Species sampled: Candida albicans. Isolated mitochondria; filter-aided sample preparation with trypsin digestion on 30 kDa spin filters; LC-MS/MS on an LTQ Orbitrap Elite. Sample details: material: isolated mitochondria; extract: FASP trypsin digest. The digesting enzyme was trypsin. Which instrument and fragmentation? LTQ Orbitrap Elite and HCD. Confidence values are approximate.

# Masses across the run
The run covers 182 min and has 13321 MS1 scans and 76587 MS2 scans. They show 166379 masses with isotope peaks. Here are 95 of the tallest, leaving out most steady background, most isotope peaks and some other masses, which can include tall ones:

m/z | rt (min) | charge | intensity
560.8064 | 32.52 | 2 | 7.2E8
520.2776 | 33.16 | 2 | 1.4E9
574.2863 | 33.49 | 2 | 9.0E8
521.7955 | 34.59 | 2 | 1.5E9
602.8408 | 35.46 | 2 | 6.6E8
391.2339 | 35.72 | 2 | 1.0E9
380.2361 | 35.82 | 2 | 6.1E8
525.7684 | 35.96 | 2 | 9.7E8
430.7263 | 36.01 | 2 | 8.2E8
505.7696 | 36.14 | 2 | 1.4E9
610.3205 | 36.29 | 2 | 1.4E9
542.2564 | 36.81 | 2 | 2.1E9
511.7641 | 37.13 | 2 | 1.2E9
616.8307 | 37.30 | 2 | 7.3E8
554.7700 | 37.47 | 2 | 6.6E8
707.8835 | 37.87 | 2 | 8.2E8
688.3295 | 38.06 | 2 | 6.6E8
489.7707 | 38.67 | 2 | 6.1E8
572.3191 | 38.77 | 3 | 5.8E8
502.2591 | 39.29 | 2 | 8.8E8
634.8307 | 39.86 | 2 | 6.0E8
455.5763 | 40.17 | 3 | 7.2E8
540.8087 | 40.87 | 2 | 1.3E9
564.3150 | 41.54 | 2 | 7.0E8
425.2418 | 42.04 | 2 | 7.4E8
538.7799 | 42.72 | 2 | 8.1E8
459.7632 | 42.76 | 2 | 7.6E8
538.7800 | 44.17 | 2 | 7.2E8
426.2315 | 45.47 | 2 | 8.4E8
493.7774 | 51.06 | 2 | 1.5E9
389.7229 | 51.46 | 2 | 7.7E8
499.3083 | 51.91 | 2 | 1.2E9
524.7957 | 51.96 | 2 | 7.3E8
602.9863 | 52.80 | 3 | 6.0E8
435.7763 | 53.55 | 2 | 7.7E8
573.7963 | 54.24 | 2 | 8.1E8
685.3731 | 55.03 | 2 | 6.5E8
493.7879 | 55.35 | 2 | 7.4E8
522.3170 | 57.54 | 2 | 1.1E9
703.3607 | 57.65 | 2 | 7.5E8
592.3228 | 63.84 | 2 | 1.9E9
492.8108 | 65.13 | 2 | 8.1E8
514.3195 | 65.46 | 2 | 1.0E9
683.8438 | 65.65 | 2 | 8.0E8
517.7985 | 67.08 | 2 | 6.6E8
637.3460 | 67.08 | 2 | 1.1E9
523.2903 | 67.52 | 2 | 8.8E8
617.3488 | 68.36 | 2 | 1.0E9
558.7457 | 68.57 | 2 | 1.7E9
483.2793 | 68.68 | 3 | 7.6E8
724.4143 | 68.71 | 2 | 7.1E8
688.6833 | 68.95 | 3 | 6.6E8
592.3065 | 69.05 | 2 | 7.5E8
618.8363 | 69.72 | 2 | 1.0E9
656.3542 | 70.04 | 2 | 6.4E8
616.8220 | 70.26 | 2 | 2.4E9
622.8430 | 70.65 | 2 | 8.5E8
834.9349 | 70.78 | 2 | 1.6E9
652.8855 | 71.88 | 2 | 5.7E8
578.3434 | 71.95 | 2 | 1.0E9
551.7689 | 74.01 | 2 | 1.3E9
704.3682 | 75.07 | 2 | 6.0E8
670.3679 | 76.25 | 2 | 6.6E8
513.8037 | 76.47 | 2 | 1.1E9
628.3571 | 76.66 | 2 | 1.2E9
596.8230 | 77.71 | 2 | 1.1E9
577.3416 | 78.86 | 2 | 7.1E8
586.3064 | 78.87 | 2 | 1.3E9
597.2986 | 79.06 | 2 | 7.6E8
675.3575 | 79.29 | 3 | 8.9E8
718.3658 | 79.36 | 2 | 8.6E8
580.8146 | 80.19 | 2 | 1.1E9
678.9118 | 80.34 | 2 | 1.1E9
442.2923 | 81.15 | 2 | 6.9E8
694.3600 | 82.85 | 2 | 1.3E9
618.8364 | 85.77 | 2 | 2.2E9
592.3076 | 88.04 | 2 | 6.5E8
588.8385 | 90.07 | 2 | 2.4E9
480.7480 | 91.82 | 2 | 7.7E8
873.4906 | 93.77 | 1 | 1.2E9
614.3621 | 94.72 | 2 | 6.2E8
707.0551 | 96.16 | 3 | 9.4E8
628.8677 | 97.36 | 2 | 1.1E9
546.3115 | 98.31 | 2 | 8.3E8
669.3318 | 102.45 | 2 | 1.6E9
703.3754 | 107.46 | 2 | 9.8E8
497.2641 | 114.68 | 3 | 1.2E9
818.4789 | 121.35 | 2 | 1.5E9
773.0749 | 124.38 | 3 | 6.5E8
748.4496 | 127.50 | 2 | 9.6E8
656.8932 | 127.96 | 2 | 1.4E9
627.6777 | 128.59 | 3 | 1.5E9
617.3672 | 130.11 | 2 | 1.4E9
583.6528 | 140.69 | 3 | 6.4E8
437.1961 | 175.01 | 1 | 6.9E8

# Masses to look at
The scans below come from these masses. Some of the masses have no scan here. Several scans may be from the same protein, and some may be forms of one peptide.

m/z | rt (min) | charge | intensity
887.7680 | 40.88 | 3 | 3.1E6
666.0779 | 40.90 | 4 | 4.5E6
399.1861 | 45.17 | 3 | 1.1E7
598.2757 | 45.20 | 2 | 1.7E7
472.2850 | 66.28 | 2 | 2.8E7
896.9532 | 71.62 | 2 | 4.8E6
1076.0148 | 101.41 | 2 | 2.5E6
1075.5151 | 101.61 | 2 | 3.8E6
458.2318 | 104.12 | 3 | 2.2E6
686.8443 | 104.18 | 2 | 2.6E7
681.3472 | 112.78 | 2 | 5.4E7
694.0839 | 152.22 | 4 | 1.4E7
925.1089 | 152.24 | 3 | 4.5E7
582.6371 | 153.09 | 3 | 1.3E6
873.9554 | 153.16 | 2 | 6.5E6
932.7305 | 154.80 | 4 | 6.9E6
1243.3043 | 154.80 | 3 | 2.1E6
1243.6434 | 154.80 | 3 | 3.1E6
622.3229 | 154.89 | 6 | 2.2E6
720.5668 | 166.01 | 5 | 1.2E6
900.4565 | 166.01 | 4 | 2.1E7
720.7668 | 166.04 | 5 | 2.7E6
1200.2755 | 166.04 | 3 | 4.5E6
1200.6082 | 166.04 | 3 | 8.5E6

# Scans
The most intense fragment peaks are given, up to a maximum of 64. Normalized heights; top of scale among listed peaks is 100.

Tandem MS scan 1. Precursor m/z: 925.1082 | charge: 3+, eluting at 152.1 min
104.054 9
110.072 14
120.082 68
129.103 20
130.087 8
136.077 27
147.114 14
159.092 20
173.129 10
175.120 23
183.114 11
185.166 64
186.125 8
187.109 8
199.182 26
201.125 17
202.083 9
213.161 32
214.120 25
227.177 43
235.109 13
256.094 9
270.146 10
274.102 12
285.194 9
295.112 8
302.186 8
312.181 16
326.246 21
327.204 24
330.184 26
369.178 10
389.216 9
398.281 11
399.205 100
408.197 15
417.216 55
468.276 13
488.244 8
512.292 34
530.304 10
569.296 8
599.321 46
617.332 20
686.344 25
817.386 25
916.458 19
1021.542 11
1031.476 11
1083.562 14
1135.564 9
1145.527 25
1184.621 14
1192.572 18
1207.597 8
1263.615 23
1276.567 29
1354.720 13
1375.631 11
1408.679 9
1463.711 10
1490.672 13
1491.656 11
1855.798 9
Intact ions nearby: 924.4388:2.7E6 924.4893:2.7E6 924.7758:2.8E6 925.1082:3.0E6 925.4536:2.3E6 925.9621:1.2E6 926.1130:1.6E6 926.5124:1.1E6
Candidate: LVGGVFSSVASNYDVMNDVMSMGVHR with an M+2 precursor (more likely than not); alternatively LVGGVFSSVASN(deam)YDVMNDVMSMGVHR with an M+1 precursor (less likely)
Identified fragments for the first candidate: y1 175.12, y2 312.18, y6 686.34, y7 817.39, y8 916.46, y9 1031.48, y10 1145.53, y11 1276.57, y12 1375.63, y13 1490.67, b2 213.16, b4 327.20, a2 185.17, internal VGG 214.12, Imm-M 104.05, Imm-H 110.07, Imm-F 120.08, Imm-Y 136.08

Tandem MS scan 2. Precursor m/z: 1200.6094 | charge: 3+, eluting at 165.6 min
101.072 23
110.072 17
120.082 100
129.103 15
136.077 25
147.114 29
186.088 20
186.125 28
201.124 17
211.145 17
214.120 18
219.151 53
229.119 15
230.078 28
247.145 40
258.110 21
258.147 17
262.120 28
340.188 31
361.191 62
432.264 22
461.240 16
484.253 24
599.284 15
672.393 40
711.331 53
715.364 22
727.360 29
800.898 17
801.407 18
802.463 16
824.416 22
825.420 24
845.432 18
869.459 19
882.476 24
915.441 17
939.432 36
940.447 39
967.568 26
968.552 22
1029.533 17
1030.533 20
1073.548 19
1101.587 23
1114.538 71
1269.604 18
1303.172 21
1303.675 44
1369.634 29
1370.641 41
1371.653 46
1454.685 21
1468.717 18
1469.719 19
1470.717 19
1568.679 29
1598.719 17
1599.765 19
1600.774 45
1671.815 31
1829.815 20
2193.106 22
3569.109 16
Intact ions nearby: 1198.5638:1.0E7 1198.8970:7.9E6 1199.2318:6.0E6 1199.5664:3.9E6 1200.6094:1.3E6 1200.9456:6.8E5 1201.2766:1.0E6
Candidate: LDAGMRPGSTQPLEFLDVAGGTGDIAFGLLDHAEK with an M+1 precursor (highly likely)
Identified fragments: y1 147.11, y4 484.25, y5 599.28, y8 882.48, y9 1029.53, y21^2 1073.55, b2 229.12, b11 1114.54, b14^2 727.36, b15 1600.77, b15^2 800.90, y1-H2O 129.10, y2-H2O 258.15, y14-NH3 1469.72, a2 201.12, internal AGG 186.09, internal PLE 340.19, Imm-Q 101.07, Imm-H 110.07, Imm-F 120.08, b15^2 isotope 801.41, y9 isotope 1030.53, y14-NH3 isotope 1470.72

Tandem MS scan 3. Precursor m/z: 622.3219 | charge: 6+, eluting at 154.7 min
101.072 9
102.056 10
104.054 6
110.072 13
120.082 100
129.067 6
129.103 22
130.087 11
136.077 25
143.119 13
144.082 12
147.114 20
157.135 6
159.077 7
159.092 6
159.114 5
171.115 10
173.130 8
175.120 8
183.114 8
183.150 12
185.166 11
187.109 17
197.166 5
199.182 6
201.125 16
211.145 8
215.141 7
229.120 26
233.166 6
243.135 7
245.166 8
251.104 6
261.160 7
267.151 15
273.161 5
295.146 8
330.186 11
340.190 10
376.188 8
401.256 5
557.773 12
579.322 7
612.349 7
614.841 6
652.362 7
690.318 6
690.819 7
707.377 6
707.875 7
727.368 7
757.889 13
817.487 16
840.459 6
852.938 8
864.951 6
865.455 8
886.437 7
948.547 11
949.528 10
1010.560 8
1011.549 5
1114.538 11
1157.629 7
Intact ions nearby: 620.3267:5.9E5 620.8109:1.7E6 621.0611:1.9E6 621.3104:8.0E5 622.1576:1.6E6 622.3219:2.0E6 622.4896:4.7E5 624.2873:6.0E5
Candidate: LDAGMRPGSTQPLEFLDVAGGTGDIAFGLLDHAEKK with an M+2 precursor (highly likely)
Identified fragments: y1 147.11, y5 612.35, y6 727.37, y7 840.46, y9 1010.56, y10 1157.63, y10^2 579.32, y11^2 614.84, y17^2 864.95, b2 229.12, b11 1114.54, b11^2 557.77, y1-H2O 129.10, y1-NH3 130.09, a2 201.13, internal PLE 340.19, internal FLD 376.19, Imm-Q 101.07, Imm-E 102.06, Imm-M 104.05, Imm-H 110.07, Imm-F 120.08, y17^2 isotope 865.46

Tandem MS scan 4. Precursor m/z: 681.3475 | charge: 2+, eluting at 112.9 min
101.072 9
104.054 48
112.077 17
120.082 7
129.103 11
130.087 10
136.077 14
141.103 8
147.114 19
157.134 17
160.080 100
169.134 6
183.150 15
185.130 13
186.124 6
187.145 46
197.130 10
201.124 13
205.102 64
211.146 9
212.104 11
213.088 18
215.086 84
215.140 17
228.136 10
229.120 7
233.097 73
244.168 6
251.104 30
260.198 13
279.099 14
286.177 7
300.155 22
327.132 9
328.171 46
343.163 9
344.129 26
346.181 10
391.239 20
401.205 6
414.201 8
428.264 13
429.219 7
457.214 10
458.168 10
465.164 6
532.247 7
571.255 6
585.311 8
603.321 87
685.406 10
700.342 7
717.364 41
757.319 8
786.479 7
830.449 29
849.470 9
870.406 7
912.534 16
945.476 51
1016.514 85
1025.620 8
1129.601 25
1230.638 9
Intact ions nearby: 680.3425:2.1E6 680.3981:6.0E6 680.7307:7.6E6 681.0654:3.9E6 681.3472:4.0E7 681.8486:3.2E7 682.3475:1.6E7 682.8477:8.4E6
Candidate: MTIADINPDMLK (almost certain)
Identified fragments: y1 147.11, y2 260.20, y3 391.24, y5 603.32, y6 717.36, y7 830.45, y8 945.48, y9 1016.51, y10 1129.60, y11 1230.64, b2 233.10, b3 346.18, b5 532.25, y1-H2O 129.10, y1-NH3 130.09, y5-H2O 585.31, y6-NH3 700.34, b2-H2O 215.09, b3-H2O 328.17, a2 205.10, internal IA-CO 157.13, internal IA 185.13, internal TI-CO 187.15, internal TI-H2O 197.13, internal DI-CO 201.12, internal NP 212.10, internal PD 213.09, internal TI 215.14, internal IN 228.14, internal DI 229.12, internal TIA 286.18, internal IAD 300.16, internal NPD 327.13, internal DIN 343.16, internal PDM 344.13, internal TIAD 401.21, internal ADIN 414.20, internal PDML 457.21, Imm-M 104.05

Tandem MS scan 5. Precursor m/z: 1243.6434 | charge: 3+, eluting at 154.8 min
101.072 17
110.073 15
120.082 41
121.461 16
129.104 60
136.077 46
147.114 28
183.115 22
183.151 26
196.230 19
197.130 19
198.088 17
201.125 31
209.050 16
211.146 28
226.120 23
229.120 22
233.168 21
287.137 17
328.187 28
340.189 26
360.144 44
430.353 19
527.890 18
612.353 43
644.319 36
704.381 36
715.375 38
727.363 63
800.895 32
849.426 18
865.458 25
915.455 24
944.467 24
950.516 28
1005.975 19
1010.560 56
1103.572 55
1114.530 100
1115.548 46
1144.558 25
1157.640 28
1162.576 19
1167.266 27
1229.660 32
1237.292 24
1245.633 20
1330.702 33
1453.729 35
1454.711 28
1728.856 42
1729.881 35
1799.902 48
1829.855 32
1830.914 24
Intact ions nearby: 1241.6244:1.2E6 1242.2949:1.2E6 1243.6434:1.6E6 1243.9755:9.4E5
Candidate: LDAGMRPGSTQPLEFLDVAGGTGDIAFGLLDHAEKK with an M+2 precursor (highly likely)
Identified fragments: y1 147.11, y5 612.35, y6 727.36, y9 1010.56, y10 1157.64, y18 1799.90, b2 229.12, b6 644.32, b11 1114.53, b14 1453.73, b15^2 800.90, y1-H2O 129.10, a2 201.13, prec-NH3^3 1237.29, internal AGGT 287.14, internal LDV 328.19, internal PLE 340.19, Imm-Q 101.07, Imm-H 110.07, Imm-F 120.08

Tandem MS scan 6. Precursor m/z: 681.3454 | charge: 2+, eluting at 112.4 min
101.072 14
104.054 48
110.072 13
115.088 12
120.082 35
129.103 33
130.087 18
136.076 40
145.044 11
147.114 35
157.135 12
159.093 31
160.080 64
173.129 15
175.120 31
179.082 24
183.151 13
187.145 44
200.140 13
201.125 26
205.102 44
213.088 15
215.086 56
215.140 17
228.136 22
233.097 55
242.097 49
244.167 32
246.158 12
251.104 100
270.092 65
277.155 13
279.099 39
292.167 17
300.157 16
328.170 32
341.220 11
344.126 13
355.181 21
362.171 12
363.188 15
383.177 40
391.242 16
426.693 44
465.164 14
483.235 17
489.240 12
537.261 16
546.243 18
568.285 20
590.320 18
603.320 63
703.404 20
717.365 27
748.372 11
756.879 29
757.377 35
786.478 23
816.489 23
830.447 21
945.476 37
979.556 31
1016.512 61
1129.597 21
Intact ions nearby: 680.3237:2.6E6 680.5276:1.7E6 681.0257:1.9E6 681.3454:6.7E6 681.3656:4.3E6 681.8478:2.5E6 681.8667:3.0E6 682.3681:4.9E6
Same precursor as scan 4. The peaks in common include scan 4's y1, y3, y5, y6, y7, y8, y9 and y10.
Candidate: MTIADINPDMLK (almost certain)
Identified fragments: y1 147.11, y3 391.24, y5 603.32, y6 717.37, y7 830.45, y8 945.48, y9 1016.51, y10 1129.60, b2 233.10, y1-H2O 129.10, y1-NH3 130.09, y4-NH3 489.24, b2-H2O 215.09, b3-H2O 328.17, a2 205.10, internal IAD 300.16, Imm-M 104.05

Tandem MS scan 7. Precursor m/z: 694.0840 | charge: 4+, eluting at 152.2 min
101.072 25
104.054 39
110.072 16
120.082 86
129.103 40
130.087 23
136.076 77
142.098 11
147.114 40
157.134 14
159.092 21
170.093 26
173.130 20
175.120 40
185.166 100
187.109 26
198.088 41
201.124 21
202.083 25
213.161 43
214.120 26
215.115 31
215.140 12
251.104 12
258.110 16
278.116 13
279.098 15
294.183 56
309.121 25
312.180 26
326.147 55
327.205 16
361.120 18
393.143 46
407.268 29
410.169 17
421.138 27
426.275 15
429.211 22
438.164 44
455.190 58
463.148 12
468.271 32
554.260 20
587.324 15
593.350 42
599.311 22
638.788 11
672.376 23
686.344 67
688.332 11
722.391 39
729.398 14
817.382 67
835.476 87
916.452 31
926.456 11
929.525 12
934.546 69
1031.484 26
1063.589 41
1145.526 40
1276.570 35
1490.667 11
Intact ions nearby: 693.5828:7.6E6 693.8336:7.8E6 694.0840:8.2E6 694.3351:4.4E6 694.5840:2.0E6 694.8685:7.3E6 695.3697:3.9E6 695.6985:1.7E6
Candidate: LVGGVFSSVASNYDVMNDVMSMGVHR with an M+2 precursor (almost certain)
Identified fragments: y1 175.12, y2 312.18, y4 468.27, y5 599.31, y6 686.34, y7 817.38, y8 916.45, y9 1031.48, y10 1145.53, y11 1276.57, y11^2 638.79, y13 1490.67, b2 213.16, b4 327.21, b5 426.28, b8-H2O 729.40, a2 185.17, internal VGG 214.12, internal MND 361.12, internal NYD 393.14, Imm-M 104.05, Imm-H 110.07, Imm-F 120.08, Imm-Y 136.08

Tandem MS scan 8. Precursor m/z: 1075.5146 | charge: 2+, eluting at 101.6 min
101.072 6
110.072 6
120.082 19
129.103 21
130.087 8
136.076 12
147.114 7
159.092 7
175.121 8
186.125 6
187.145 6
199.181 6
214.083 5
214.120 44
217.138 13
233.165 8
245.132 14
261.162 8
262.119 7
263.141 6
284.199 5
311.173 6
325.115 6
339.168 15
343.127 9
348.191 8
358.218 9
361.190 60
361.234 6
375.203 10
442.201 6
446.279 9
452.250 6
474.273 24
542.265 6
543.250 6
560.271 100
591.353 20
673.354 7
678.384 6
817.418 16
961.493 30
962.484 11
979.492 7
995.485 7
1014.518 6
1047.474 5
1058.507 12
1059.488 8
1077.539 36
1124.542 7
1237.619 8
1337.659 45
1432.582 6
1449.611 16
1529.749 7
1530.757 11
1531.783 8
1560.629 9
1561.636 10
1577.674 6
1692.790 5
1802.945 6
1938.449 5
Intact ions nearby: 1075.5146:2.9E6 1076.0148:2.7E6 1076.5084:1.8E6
Candidate: VNFLVQN(deam)GETMDQIPDNSK (highly likely)
Identified fragments: y1 147.11, y3 348.19, y5 560.27, y6 673.35, y9 1047.47, y13 1449.61, y14 1577.67, b2 214.12, b3 361.19, b4 474.27, y1-H2O 129.10, y1-NH3 130.09, y5-H2O 542.27, y5-NH3 543.25, a2 186.13, a4 446.28, internal FL-CO 233.17, internal FL 261.16, internal NF 262.12, internal NFL 375.20, Imm-Q 101.07, Imm-F 120.08

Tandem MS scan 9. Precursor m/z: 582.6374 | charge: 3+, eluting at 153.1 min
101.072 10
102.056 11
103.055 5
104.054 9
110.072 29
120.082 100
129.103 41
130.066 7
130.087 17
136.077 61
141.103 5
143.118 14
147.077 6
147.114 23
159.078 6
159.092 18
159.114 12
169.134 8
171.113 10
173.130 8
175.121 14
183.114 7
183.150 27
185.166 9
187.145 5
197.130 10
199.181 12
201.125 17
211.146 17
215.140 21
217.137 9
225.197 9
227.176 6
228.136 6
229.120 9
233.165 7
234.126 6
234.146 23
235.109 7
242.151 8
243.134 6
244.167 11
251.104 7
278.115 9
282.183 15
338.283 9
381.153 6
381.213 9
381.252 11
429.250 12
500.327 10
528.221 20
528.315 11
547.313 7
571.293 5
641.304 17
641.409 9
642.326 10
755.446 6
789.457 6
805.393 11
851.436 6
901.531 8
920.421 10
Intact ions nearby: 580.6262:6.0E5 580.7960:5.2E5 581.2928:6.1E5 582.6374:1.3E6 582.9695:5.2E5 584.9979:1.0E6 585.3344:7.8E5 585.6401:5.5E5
Candidate: VPLAFLNADYNFFSK (almost certain)
Identified fragments: y1 147.11, y2 234.15, y3 381.21, y5 642.33, y6 805.39, y7 920.42, b2 197.13, b4 381.25, b5 528.32, b6 641.41, b7 755.45, y1-H2O 129.10, y1-NH3 130.09, a2 169.13, a5 500.33, internal PLA 282.18, internal PLAF 429.25, Imm-F 120.08, Imm-Y 136.08

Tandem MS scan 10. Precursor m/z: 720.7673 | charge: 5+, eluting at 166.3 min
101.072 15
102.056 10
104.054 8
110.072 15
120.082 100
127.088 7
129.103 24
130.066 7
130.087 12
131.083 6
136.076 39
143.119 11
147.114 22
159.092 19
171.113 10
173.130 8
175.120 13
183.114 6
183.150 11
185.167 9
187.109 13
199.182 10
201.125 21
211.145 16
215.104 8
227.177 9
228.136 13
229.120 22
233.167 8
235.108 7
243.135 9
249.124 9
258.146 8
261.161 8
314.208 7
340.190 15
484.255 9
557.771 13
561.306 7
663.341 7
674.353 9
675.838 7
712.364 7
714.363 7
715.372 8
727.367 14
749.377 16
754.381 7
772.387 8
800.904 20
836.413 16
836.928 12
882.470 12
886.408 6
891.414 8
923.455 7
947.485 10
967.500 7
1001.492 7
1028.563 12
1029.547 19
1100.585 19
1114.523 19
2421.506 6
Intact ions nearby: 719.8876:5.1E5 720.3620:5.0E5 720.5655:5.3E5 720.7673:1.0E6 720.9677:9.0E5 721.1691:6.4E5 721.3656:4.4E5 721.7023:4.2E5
Candidate: LDAGMRPGSTQPLEFLDVAGGTGDIAFGLLDHAEK with an M+1 precursor (highly likely)
Identified fragments: y1 147.11, y4 484.26, y6 712.36, y8 882.47, y9 1029.55, y10 1100.59, y15^2 772.39, y17^2 836.41, b2 229.12, b11 1114.52, b11^2 557.77, b14^2 727.37, b15^2 800.90, y1-H2O 129.10, y1-NH3 130.09, y2-H2O 258.15, y2-NH3^2 130.07, a2 201.13, internal VA-CO 143.12, internal VA 171.11, internal PL-CO 183.15, internal DV-CO 187.11, internal LL-CO 199.18, internal PL 211.15, internal DV 215.10, internal LL 227.18, internal VAG 228.14, internal FL-CO 233.17, internal LE 243.14, internal FL 261.16, internal PLE 340.19, internal PLEFLD 715.37, Imm-Q 101.07, Imm-E 102.06, Imm-M 104.05, Imm-H 110.07, Imm-F 120.08

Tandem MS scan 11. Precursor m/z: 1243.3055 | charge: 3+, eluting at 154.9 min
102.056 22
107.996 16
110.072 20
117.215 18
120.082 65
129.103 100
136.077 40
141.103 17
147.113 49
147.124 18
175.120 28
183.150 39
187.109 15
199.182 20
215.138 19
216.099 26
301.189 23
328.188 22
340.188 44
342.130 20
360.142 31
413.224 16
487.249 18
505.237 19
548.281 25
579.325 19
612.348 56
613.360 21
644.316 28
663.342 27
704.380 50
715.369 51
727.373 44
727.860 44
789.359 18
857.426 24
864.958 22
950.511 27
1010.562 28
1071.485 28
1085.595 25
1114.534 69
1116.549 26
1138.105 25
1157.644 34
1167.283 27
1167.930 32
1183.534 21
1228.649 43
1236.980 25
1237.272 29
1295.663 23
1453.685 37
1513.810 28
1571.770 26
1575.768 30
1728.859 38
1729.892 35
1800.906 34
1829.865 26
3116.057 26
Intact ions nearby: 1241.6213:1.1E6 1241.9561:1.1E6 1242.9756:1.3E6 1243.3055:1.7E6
Candidate: LDAGMRPGSTQPLEFLDVAGGTGDIAFGLLDHAEKK with an M+1 precursor (highly likely)
Identified fragments: y1 147.11, y5 612.35, y6 727.37, y9 1010.56, y10 1157.64, y10^2 579.33, y11 1228.65, y14 1513.81, y17 1728.86, y17^2 864.96, b6 644.32, b11 1114.53, b14 1453.69, b16^2 857.43, y1-H2O 129.10, prec-H2O^3 1236.98, prec-NH3^3 1237.27, internal GGT 216.10, internal LDV 328.19, internal PLE 340.19, internal PLEFLD 715.37, Imm-E 102.06, Imm-H 110.07, Imm-F 120.08

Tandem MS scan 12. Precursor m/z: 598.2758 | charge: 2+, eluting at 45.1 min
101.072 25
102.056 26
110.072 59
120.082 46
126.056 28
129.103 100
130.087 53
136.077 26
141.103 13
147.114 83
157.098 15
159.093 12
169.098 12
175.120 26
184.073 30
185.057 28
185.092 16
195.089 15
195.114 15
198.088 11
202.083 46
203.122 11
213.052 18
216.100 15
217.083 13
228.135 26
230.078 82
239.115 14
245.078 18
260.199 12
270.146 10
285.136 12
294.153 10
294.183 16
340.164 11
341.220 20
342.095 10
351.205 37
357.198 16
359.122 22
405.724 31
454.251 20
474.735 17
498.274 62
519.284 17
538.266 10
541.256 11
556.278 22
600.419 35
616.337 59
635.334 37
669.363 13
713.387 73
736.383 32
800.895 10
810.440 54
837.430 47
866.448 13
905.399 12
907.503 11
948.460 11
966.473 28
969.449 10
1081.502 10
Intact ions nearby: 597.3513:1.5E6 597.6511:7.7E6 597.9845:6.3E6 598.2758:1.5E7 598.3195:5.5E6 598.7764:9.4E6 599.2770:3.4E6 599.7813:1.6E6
Candidate: NDETTHFGFK (almost certain)
Identified fragments: y1 147.11, y2 294.18, y3 351.21, y4 498.27, y5 635.33, y6 736.38, y7 837.43, y8 966.47, y9 1081.50, y9^2 541.26, b2 230.08, b3 359.12, y1-H2O 129.10, y1-NH3 130.09, y8-H2O 948.46, y8-H2O^2 474.74, b2-NH3 213.05, b3-NH3 342.10, a2 202.08, internal DE-CO 217.08, internal TH 239.12, internal DE 245.08, internal HF 285.14, internal TTH 340.16, Imm-E 102.06, Imm-H 110.07, Imm-F 120.08
Further peaks fit a co-eluting peptide: APTASQLQSPPPPPSSTK [z=3] - b2 169.10, b3 270.15, y5 519.28, b6 556.28, y6 616.34, b7 669.36, y7 713.39, y8 810.44

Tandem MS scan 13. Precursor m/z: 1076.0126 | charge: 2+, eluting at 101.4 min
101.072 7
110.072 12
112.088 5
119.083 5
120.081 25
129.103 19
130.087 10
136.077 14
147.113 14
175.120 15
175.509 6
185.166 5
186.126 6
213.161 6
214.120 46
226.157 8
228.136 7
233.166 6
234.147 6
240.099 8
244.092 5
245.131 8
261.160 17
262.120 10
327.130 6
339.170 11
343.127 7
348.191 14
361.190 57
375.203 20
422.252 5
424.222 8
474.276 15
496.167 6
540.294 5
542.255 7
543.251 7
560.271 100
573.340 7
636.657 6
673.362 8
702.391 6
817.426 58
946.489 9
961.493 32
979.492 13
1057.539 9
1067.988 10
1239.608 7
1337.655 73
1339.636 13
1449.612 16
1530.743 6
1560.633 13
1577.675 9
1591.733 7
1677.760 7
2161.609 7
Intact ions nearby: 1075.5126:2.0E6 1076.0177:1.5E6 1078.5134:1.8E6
Candidate: VNFLVQN(deam)GETMDQIPDNSK with an M+1 precursor (highly likely)
Identified fragments: y1 147.11, y2 234.15, y3 348.19, y5 560.27, y6 673.36, y13 1449.61, y14 1577.68, b2 214.12, b3 361.19, b4 474.28, b5 573.34, y1-H2O 129.10, y1-NH3 130.09, y5-H2O 542.26, y5-NH3 543.25, y14-NH3 1560.63, a2 186.13, internal LV-CO 185.17, internal LV 213.16, internal VQ 228.14, internal FL-CO 233.17, internal QN(deam) 244.09, internal FL 261.16, internal NF 262.12, internal PDN 327.13, internal NFL 375.20, Imm-Q 101.07, Imm-F 120.08

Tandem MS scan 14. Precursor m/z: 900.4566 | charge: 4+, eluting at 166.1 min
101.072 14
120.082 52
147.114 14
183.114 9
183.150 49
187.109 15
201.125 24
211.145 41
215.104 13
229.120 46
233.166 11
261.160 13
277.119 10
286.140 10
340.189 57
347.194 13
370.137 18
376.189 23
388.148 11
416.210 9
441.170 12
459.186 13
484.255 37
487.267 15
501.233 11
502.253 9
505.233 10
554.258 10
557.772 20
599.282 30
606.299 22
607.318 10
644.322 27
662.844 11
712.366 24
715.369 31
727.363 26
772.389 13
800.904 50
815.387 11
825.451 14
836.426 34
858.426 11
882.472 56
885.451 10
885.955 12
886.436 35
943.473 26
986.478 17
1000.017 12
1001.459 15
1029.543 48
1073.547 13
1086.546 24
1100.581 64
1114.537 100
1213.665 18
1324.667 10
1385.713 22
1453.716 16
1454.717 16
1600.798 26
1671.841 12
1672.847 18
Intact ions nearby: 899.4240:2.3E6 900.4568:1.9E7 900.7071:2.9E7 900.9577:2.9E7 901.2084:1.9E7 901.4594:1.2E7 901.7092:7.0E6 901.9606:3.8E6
Candidate: LDAGMRPGSTQPLEFLDVAGGTGDIAFGLLDHAEK (almost certain)
Identified fragments: y1 147.11, y3 347.19, y4 484.26, y5 599.28, y6 712.37, y7 825.45, y8 882.47, y9 1029.54, y10 1100.58, y11 1213.67, y13 1385.71, y15^2 772.39, y17 1671.84, y17^2 836.43, y18^2 885.96, y19^2 943.47, y21^2 1073.55, b2 229.12, b6 644.32, b10 986.48, b11 1114.54, b11^2 557.77, b12^2 606.30, b13 1324.67, b13^2 662.84, b14 1453.72, b14^2 727.36, b15 1600.80, b15^2 800.90, a2 201.13, a11 1086.55, internal PL-CO 183.15, internal DV-CO 187.11, internal PL 211.15, internal DV 215.10, internal FL-CO 233.17, internal FL 261.16, internal EF 277.12, internal DVA 286.14, internal PLE 340.19, internal FLD 376.19, internal AGMR 416.21, internal EFLD 505.23, internal PLEFLD 715.37, Imm-Q 101.07, Imm-F 120.08, b14 isotope 1454.72, y17 isotope 1672.85

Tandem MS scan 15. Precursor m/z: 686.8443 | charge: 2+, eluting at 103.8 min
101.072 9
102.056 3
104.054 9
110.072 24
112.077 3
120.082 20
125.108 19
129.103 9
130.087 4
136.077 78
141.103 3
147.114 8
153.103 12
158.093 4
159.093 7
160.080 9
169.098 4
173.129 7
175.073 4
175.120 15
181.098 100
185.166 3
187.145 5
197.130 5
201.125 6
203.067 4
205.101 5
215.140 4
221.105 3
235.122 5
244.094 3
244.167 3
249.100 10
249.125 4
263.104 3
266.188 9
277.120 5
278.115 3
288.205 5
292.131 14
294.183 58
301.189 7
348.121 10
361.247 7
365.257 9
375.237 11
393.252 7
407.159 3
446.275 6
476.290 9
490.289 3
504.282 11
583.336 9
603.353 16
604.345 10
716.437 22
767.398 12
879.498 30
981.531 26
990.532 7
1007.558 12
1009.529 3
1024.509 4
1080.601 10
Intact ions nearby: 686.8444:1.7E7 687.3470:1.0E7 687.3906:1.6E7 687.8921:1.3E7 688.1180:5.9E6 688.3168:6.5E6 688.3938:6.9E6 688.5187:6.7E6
Candidate: DSYQYLVESIR (almost certain)
Identified fragments: y1 175.12, y2 288.21, y3 375.24, y4 504.28, y5 603.35, y6 716.44, y7 879.50, y8 1007.56, b2 203.07, y1-NH3 158.09, y8-NH3 990.53, b3-H2O 348.12, a2 175.07, Imm-Q 101.07, Imm-E 102.06, Imm-Y 136.08

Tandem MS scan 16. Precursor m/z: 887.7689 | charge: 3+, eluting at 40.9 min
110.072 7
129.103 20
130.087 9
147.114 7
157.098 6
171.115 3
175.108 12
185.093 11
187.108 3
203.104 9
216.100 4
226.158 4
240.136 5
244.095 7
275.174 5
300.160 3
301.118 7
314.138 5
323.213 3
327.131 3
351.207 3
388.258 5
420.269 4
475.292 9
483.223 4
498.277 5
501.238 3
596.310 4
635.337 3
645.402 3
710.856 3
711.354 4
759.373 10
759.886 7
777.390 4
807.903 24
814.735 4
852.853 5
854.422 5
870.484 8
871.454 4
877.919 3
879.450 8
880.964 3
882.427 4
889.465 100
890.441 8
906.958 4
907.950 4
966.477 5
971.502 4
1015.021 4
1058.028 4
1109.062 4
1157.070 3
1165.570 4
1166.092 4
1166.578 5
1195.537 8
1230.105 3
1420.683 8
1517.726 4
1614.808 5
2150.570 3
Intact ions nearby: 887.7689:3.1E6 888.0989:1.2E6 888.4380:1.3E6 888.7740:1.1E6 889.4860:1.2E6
Relative to scan 12, this peptide measures about 1465.75 Da heavier. Shared peaks include scan 12's y1, y3, y4, y5 and y8.
Candidate: TTENTSSKPTPPPKNDETTHFGFK (almost certain)
Identified fragments: y1 147.11, y3 351.21, y4 498.28, y5 635.34, y8 966.48, y10 1195.54, y12 1420.68, y12^2 710.86, y13 1517.73, y13^2 759.37, y14 1614.81, y14^2 807.90, y16^2 906.96, y19^2 1058.03, y21^2 1165.57, y21^3 777.39, y22^2 1230.11, b2 203.10, y1-H2O 129.10, y1-NH3 130.09, y21-NH3^2 1157.07, b2-H2O 185.09, b3-H2O 314.14, a2 175.11, internal PPK 323.21, Imm-H 110.07, y12^2 isotope 711.35

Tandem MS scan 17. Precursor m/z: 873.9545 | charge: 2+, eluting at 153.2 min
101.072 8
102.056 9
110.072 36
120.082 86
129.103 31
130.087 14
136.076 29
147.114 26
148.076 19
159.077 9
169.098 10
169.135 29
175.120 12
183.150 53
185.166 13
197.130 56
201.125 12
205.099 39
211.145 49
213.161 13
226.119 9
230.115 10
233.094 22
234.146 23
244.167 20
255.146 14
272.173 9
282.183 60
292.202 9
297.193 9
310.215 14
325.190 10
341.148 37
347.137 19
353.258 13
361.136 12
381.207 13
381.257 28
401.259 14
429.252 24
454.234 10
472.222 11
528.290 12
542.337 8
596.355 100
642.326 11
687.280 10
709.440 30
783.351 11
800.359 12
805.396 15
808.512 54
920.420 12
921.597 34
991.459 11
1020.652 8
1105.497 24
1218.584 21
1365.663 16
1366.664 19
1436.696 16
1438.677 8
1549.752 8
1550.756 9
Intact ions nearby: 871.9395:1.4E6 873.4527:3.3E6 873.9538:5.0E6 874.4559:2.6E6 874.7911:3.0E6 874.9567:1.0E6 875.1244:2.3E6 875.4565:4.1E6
Candidate: VPLAFLNADYNFFSK with an M+1 precursor (almost certain)
Identified fragments: y1 147.11, y2 234.15, y4 528.29, y5 642.33, y6 805.40, y7 920.42, y8 991.46, y9 1105.50, y10 1218.58, y11 1365.66, y12 1436.70, y13 1549.75, b2 197.13, b3 310.22, b4 381.26, y1-H2O 129.10, y1-NH3 130.09, b3-H2O 292.20, a2 169.14, a4 353.26, internal PLA 282.18, internal PLAF 429.25, internal PLAFL 542.34, Imm-F 120.08, Imm-Y 136.08, y11 isotope 1366.66, y13 isotope 1550.76

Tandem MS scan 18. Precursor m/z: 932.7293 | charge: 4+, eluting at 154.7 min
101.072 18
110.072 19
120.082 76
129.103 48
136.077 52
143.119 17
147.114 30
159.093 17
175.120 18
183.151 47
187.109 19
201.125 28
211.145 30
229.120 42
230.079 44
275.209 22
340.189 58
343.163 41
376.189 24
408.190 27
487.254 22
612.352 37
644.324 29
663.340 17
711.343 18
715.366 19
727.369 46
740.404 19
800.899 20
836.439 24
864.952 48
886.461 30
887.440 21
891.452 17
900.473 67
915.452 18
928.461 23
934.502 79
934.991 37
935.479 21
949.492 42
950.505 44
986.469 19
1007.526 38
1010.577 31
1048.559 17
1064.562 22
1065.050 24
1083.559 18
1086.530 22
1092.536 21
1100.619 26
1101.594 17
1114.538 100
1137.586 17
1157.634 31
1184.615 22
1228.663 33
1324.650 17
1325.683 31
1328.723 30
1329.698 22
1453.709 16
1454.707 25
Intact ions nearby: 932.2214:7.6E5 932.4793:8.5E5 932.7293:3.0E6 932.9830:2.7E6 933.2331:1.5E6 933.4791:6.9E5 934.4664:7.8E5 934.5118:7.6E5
Candidate: LDAGMRPGSTQPLEFLDVAGGTGDIAFGLLDHAEKK with an M+1 precursor (almost certain)
Identified fragments: y1 147.11, y2 275.21, y5 612.35, y6 727.37, y9 1010.58, y10 1157.63, y11 1228.66, y16^2 836.44, y17^2 864.95, y18^2 900.47, y20^2 1007.53, y22^2 1137.59, b2 229.12, b6 644.32, b10 986.47, b11 1114.54, b13 1324.65, b14 1453.71, b15^2 800.90, y1-H2O 129.10, y18-H2O^2 891.45, a2 201.13, internal PL-CO 183.15, internal PL 211.15, internal PLE 340.19, internal PGST 343.16, internal FLD 376.19, internal PLEF 487.25, internal PLEFLD 715.37, Imm-Q 101.07, Imm-H 110.07, Imm-F 120.08, b14 isotope 1454.71

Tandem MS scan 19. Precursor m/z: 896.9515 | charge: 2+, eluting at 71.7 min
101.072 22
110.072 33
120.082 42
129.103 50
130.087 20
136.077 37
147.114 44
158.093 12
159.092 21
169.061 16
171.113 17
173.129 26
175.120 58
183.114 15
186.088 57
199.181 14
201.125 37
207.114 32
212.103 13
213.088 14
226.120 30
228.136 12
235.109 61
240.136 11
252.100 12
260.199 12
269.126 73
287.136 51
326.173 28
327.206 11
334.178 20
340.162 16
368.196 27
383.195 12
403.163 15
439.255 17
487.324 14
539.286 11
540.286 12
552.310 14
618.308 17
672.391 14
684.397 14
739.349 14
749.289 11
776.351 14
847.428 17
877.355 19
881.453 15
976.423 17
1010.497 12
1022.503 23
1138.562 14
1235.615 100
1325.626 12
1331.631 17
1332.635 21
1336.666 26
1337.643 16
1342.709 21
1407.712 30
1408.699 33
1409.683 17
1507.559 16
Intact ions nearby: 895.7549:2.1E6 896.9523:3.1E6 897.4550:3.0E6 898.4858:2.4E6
Candidate: GQTVATPQYC(cam)AEQVIK (almost certain)
Identified fragments: y1 147.11, y2 260.20, y4 487.32, y7 847.43, y8 1010.50, y9 1138.56, y10 1235.62, y10^2 618.31, y11 1336.67, y12 1407.71, b2 186.09, b3 287.14, y1-H2O 129.10, y1-NH3 130.09, b2-NH3 169.06, b3-H2O 269.13, b4-H2O 368.20, b6-H2O 540.29, a2 158.09, Imm-Q 101.07, Imm-Y 136.08

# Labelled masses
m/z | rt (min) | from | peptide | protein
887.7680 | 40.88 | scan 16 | TTENTSSKPTPPPKNDETTHFGFK | COQ5
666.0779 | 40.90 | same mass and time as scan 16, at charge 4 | TTENTSSKPTPPPKNDETTHFGFK | COQ5
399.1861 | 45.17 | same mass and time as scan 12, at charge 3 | NDETTHFGFK | COQ5
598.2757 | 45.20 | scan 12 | NDETTHFGFK | COQ5
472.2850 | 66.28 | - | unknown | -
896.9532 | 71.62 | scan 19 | GQTVATPQYC(cam)AEQVIK | PTC6
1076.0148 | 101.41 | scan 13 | VNFLVQN(deam)GETMDQIPDNSK with an M+1 precursor | COQ5
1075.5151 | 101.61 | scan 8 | VNFLVQN(deam)GETMDQIPDNSK | COQ5
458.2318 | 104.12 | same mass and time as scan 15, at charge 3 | DSYQYLVESIR | COQ5
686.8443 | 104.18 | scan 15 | DSYQYLVESIR | COQ5
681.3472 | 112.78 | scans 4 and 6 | MTIADINPDMLK | COQ5
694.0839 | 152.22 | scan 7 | LVGGVFSSVASNYDVMNDVMSMGVHR with an M+2 precursor | COQ5
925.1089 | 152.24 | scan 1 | LVGGVFSSVASNYDVMNDVMSMGVHR with an M+2 precursor (uncertain) | COQ5
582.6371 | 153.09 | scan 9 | VPLAFLNADYNFFSK | PTC6
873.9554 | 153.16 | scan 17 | VPLAFLNADYNFFSK with an M+1 precursor | PTC6
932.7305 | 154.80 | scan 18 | LDAGMRPGSTQPLEFLDVAGGTGDIAFGLLDHAEKK with an M+1 precursor | COQ5
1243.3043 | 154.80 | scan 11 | LDAGMRPGSTQPLEFLDVAGGTGDIAFGLLDHAEKK with an M+1 precursor | COQ5
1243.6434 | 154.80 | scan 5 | LDAGMRPGSTQPLEFLDVAGGTGDIAFGLLDHAEKK with an M+2 precursor | COQ5
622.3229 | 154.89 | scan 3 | LDAGMRPGSTQPLEFLDVAGGTGDIAFGLLDHAEKK with an M+2 precursor | COQ5
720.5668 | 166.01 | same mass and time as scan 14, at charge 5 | LDAGMRPGSTQPLEFLDVAGGTGDIAFGLLDHAEK | COQ5
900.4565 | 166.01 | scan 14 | LDAGMRPGSTQPLEFLDVAGGTGDIAFGLLDHAEK | COQ5
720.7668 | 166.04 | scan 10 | LDAGMRPGSTQPLEFLDVAGGTGDIAFGLLDHAEK with an M+1 precursor | COQ5
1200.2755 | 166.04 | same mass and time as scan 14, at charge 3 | LDAGMRPGSTQPLEFLDVAGGTGDIAFGLLDHAEK | COQ5
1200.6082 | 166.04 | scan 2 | LDAGMRPGSTQPLEFLDVAGGTGDIAFGLLDHAEK with an M+1 precursor | COQ5

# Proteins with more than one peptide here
- Scans 1, 2, 3, 4, 5, 6, 7, 8, 10, 11, 12, 13, 14, 15, 16 and 18: 8 peptides of 2-methoxy-6-polyprenyl-1,4-benzoquinol methylase, mitochondrial (COQ5, Q59ZE2). These scans cover residues 30-53, 63-88, 98-133, 141-152, 169-187 and 256-266 of its 306 residues.
- Scans 9, 17 and 19: 2 peptides of Type 2C protein phosphatase (PTC6, Q59MW1). These scans cover residues 173-187 and 370-385 of its 433 residues.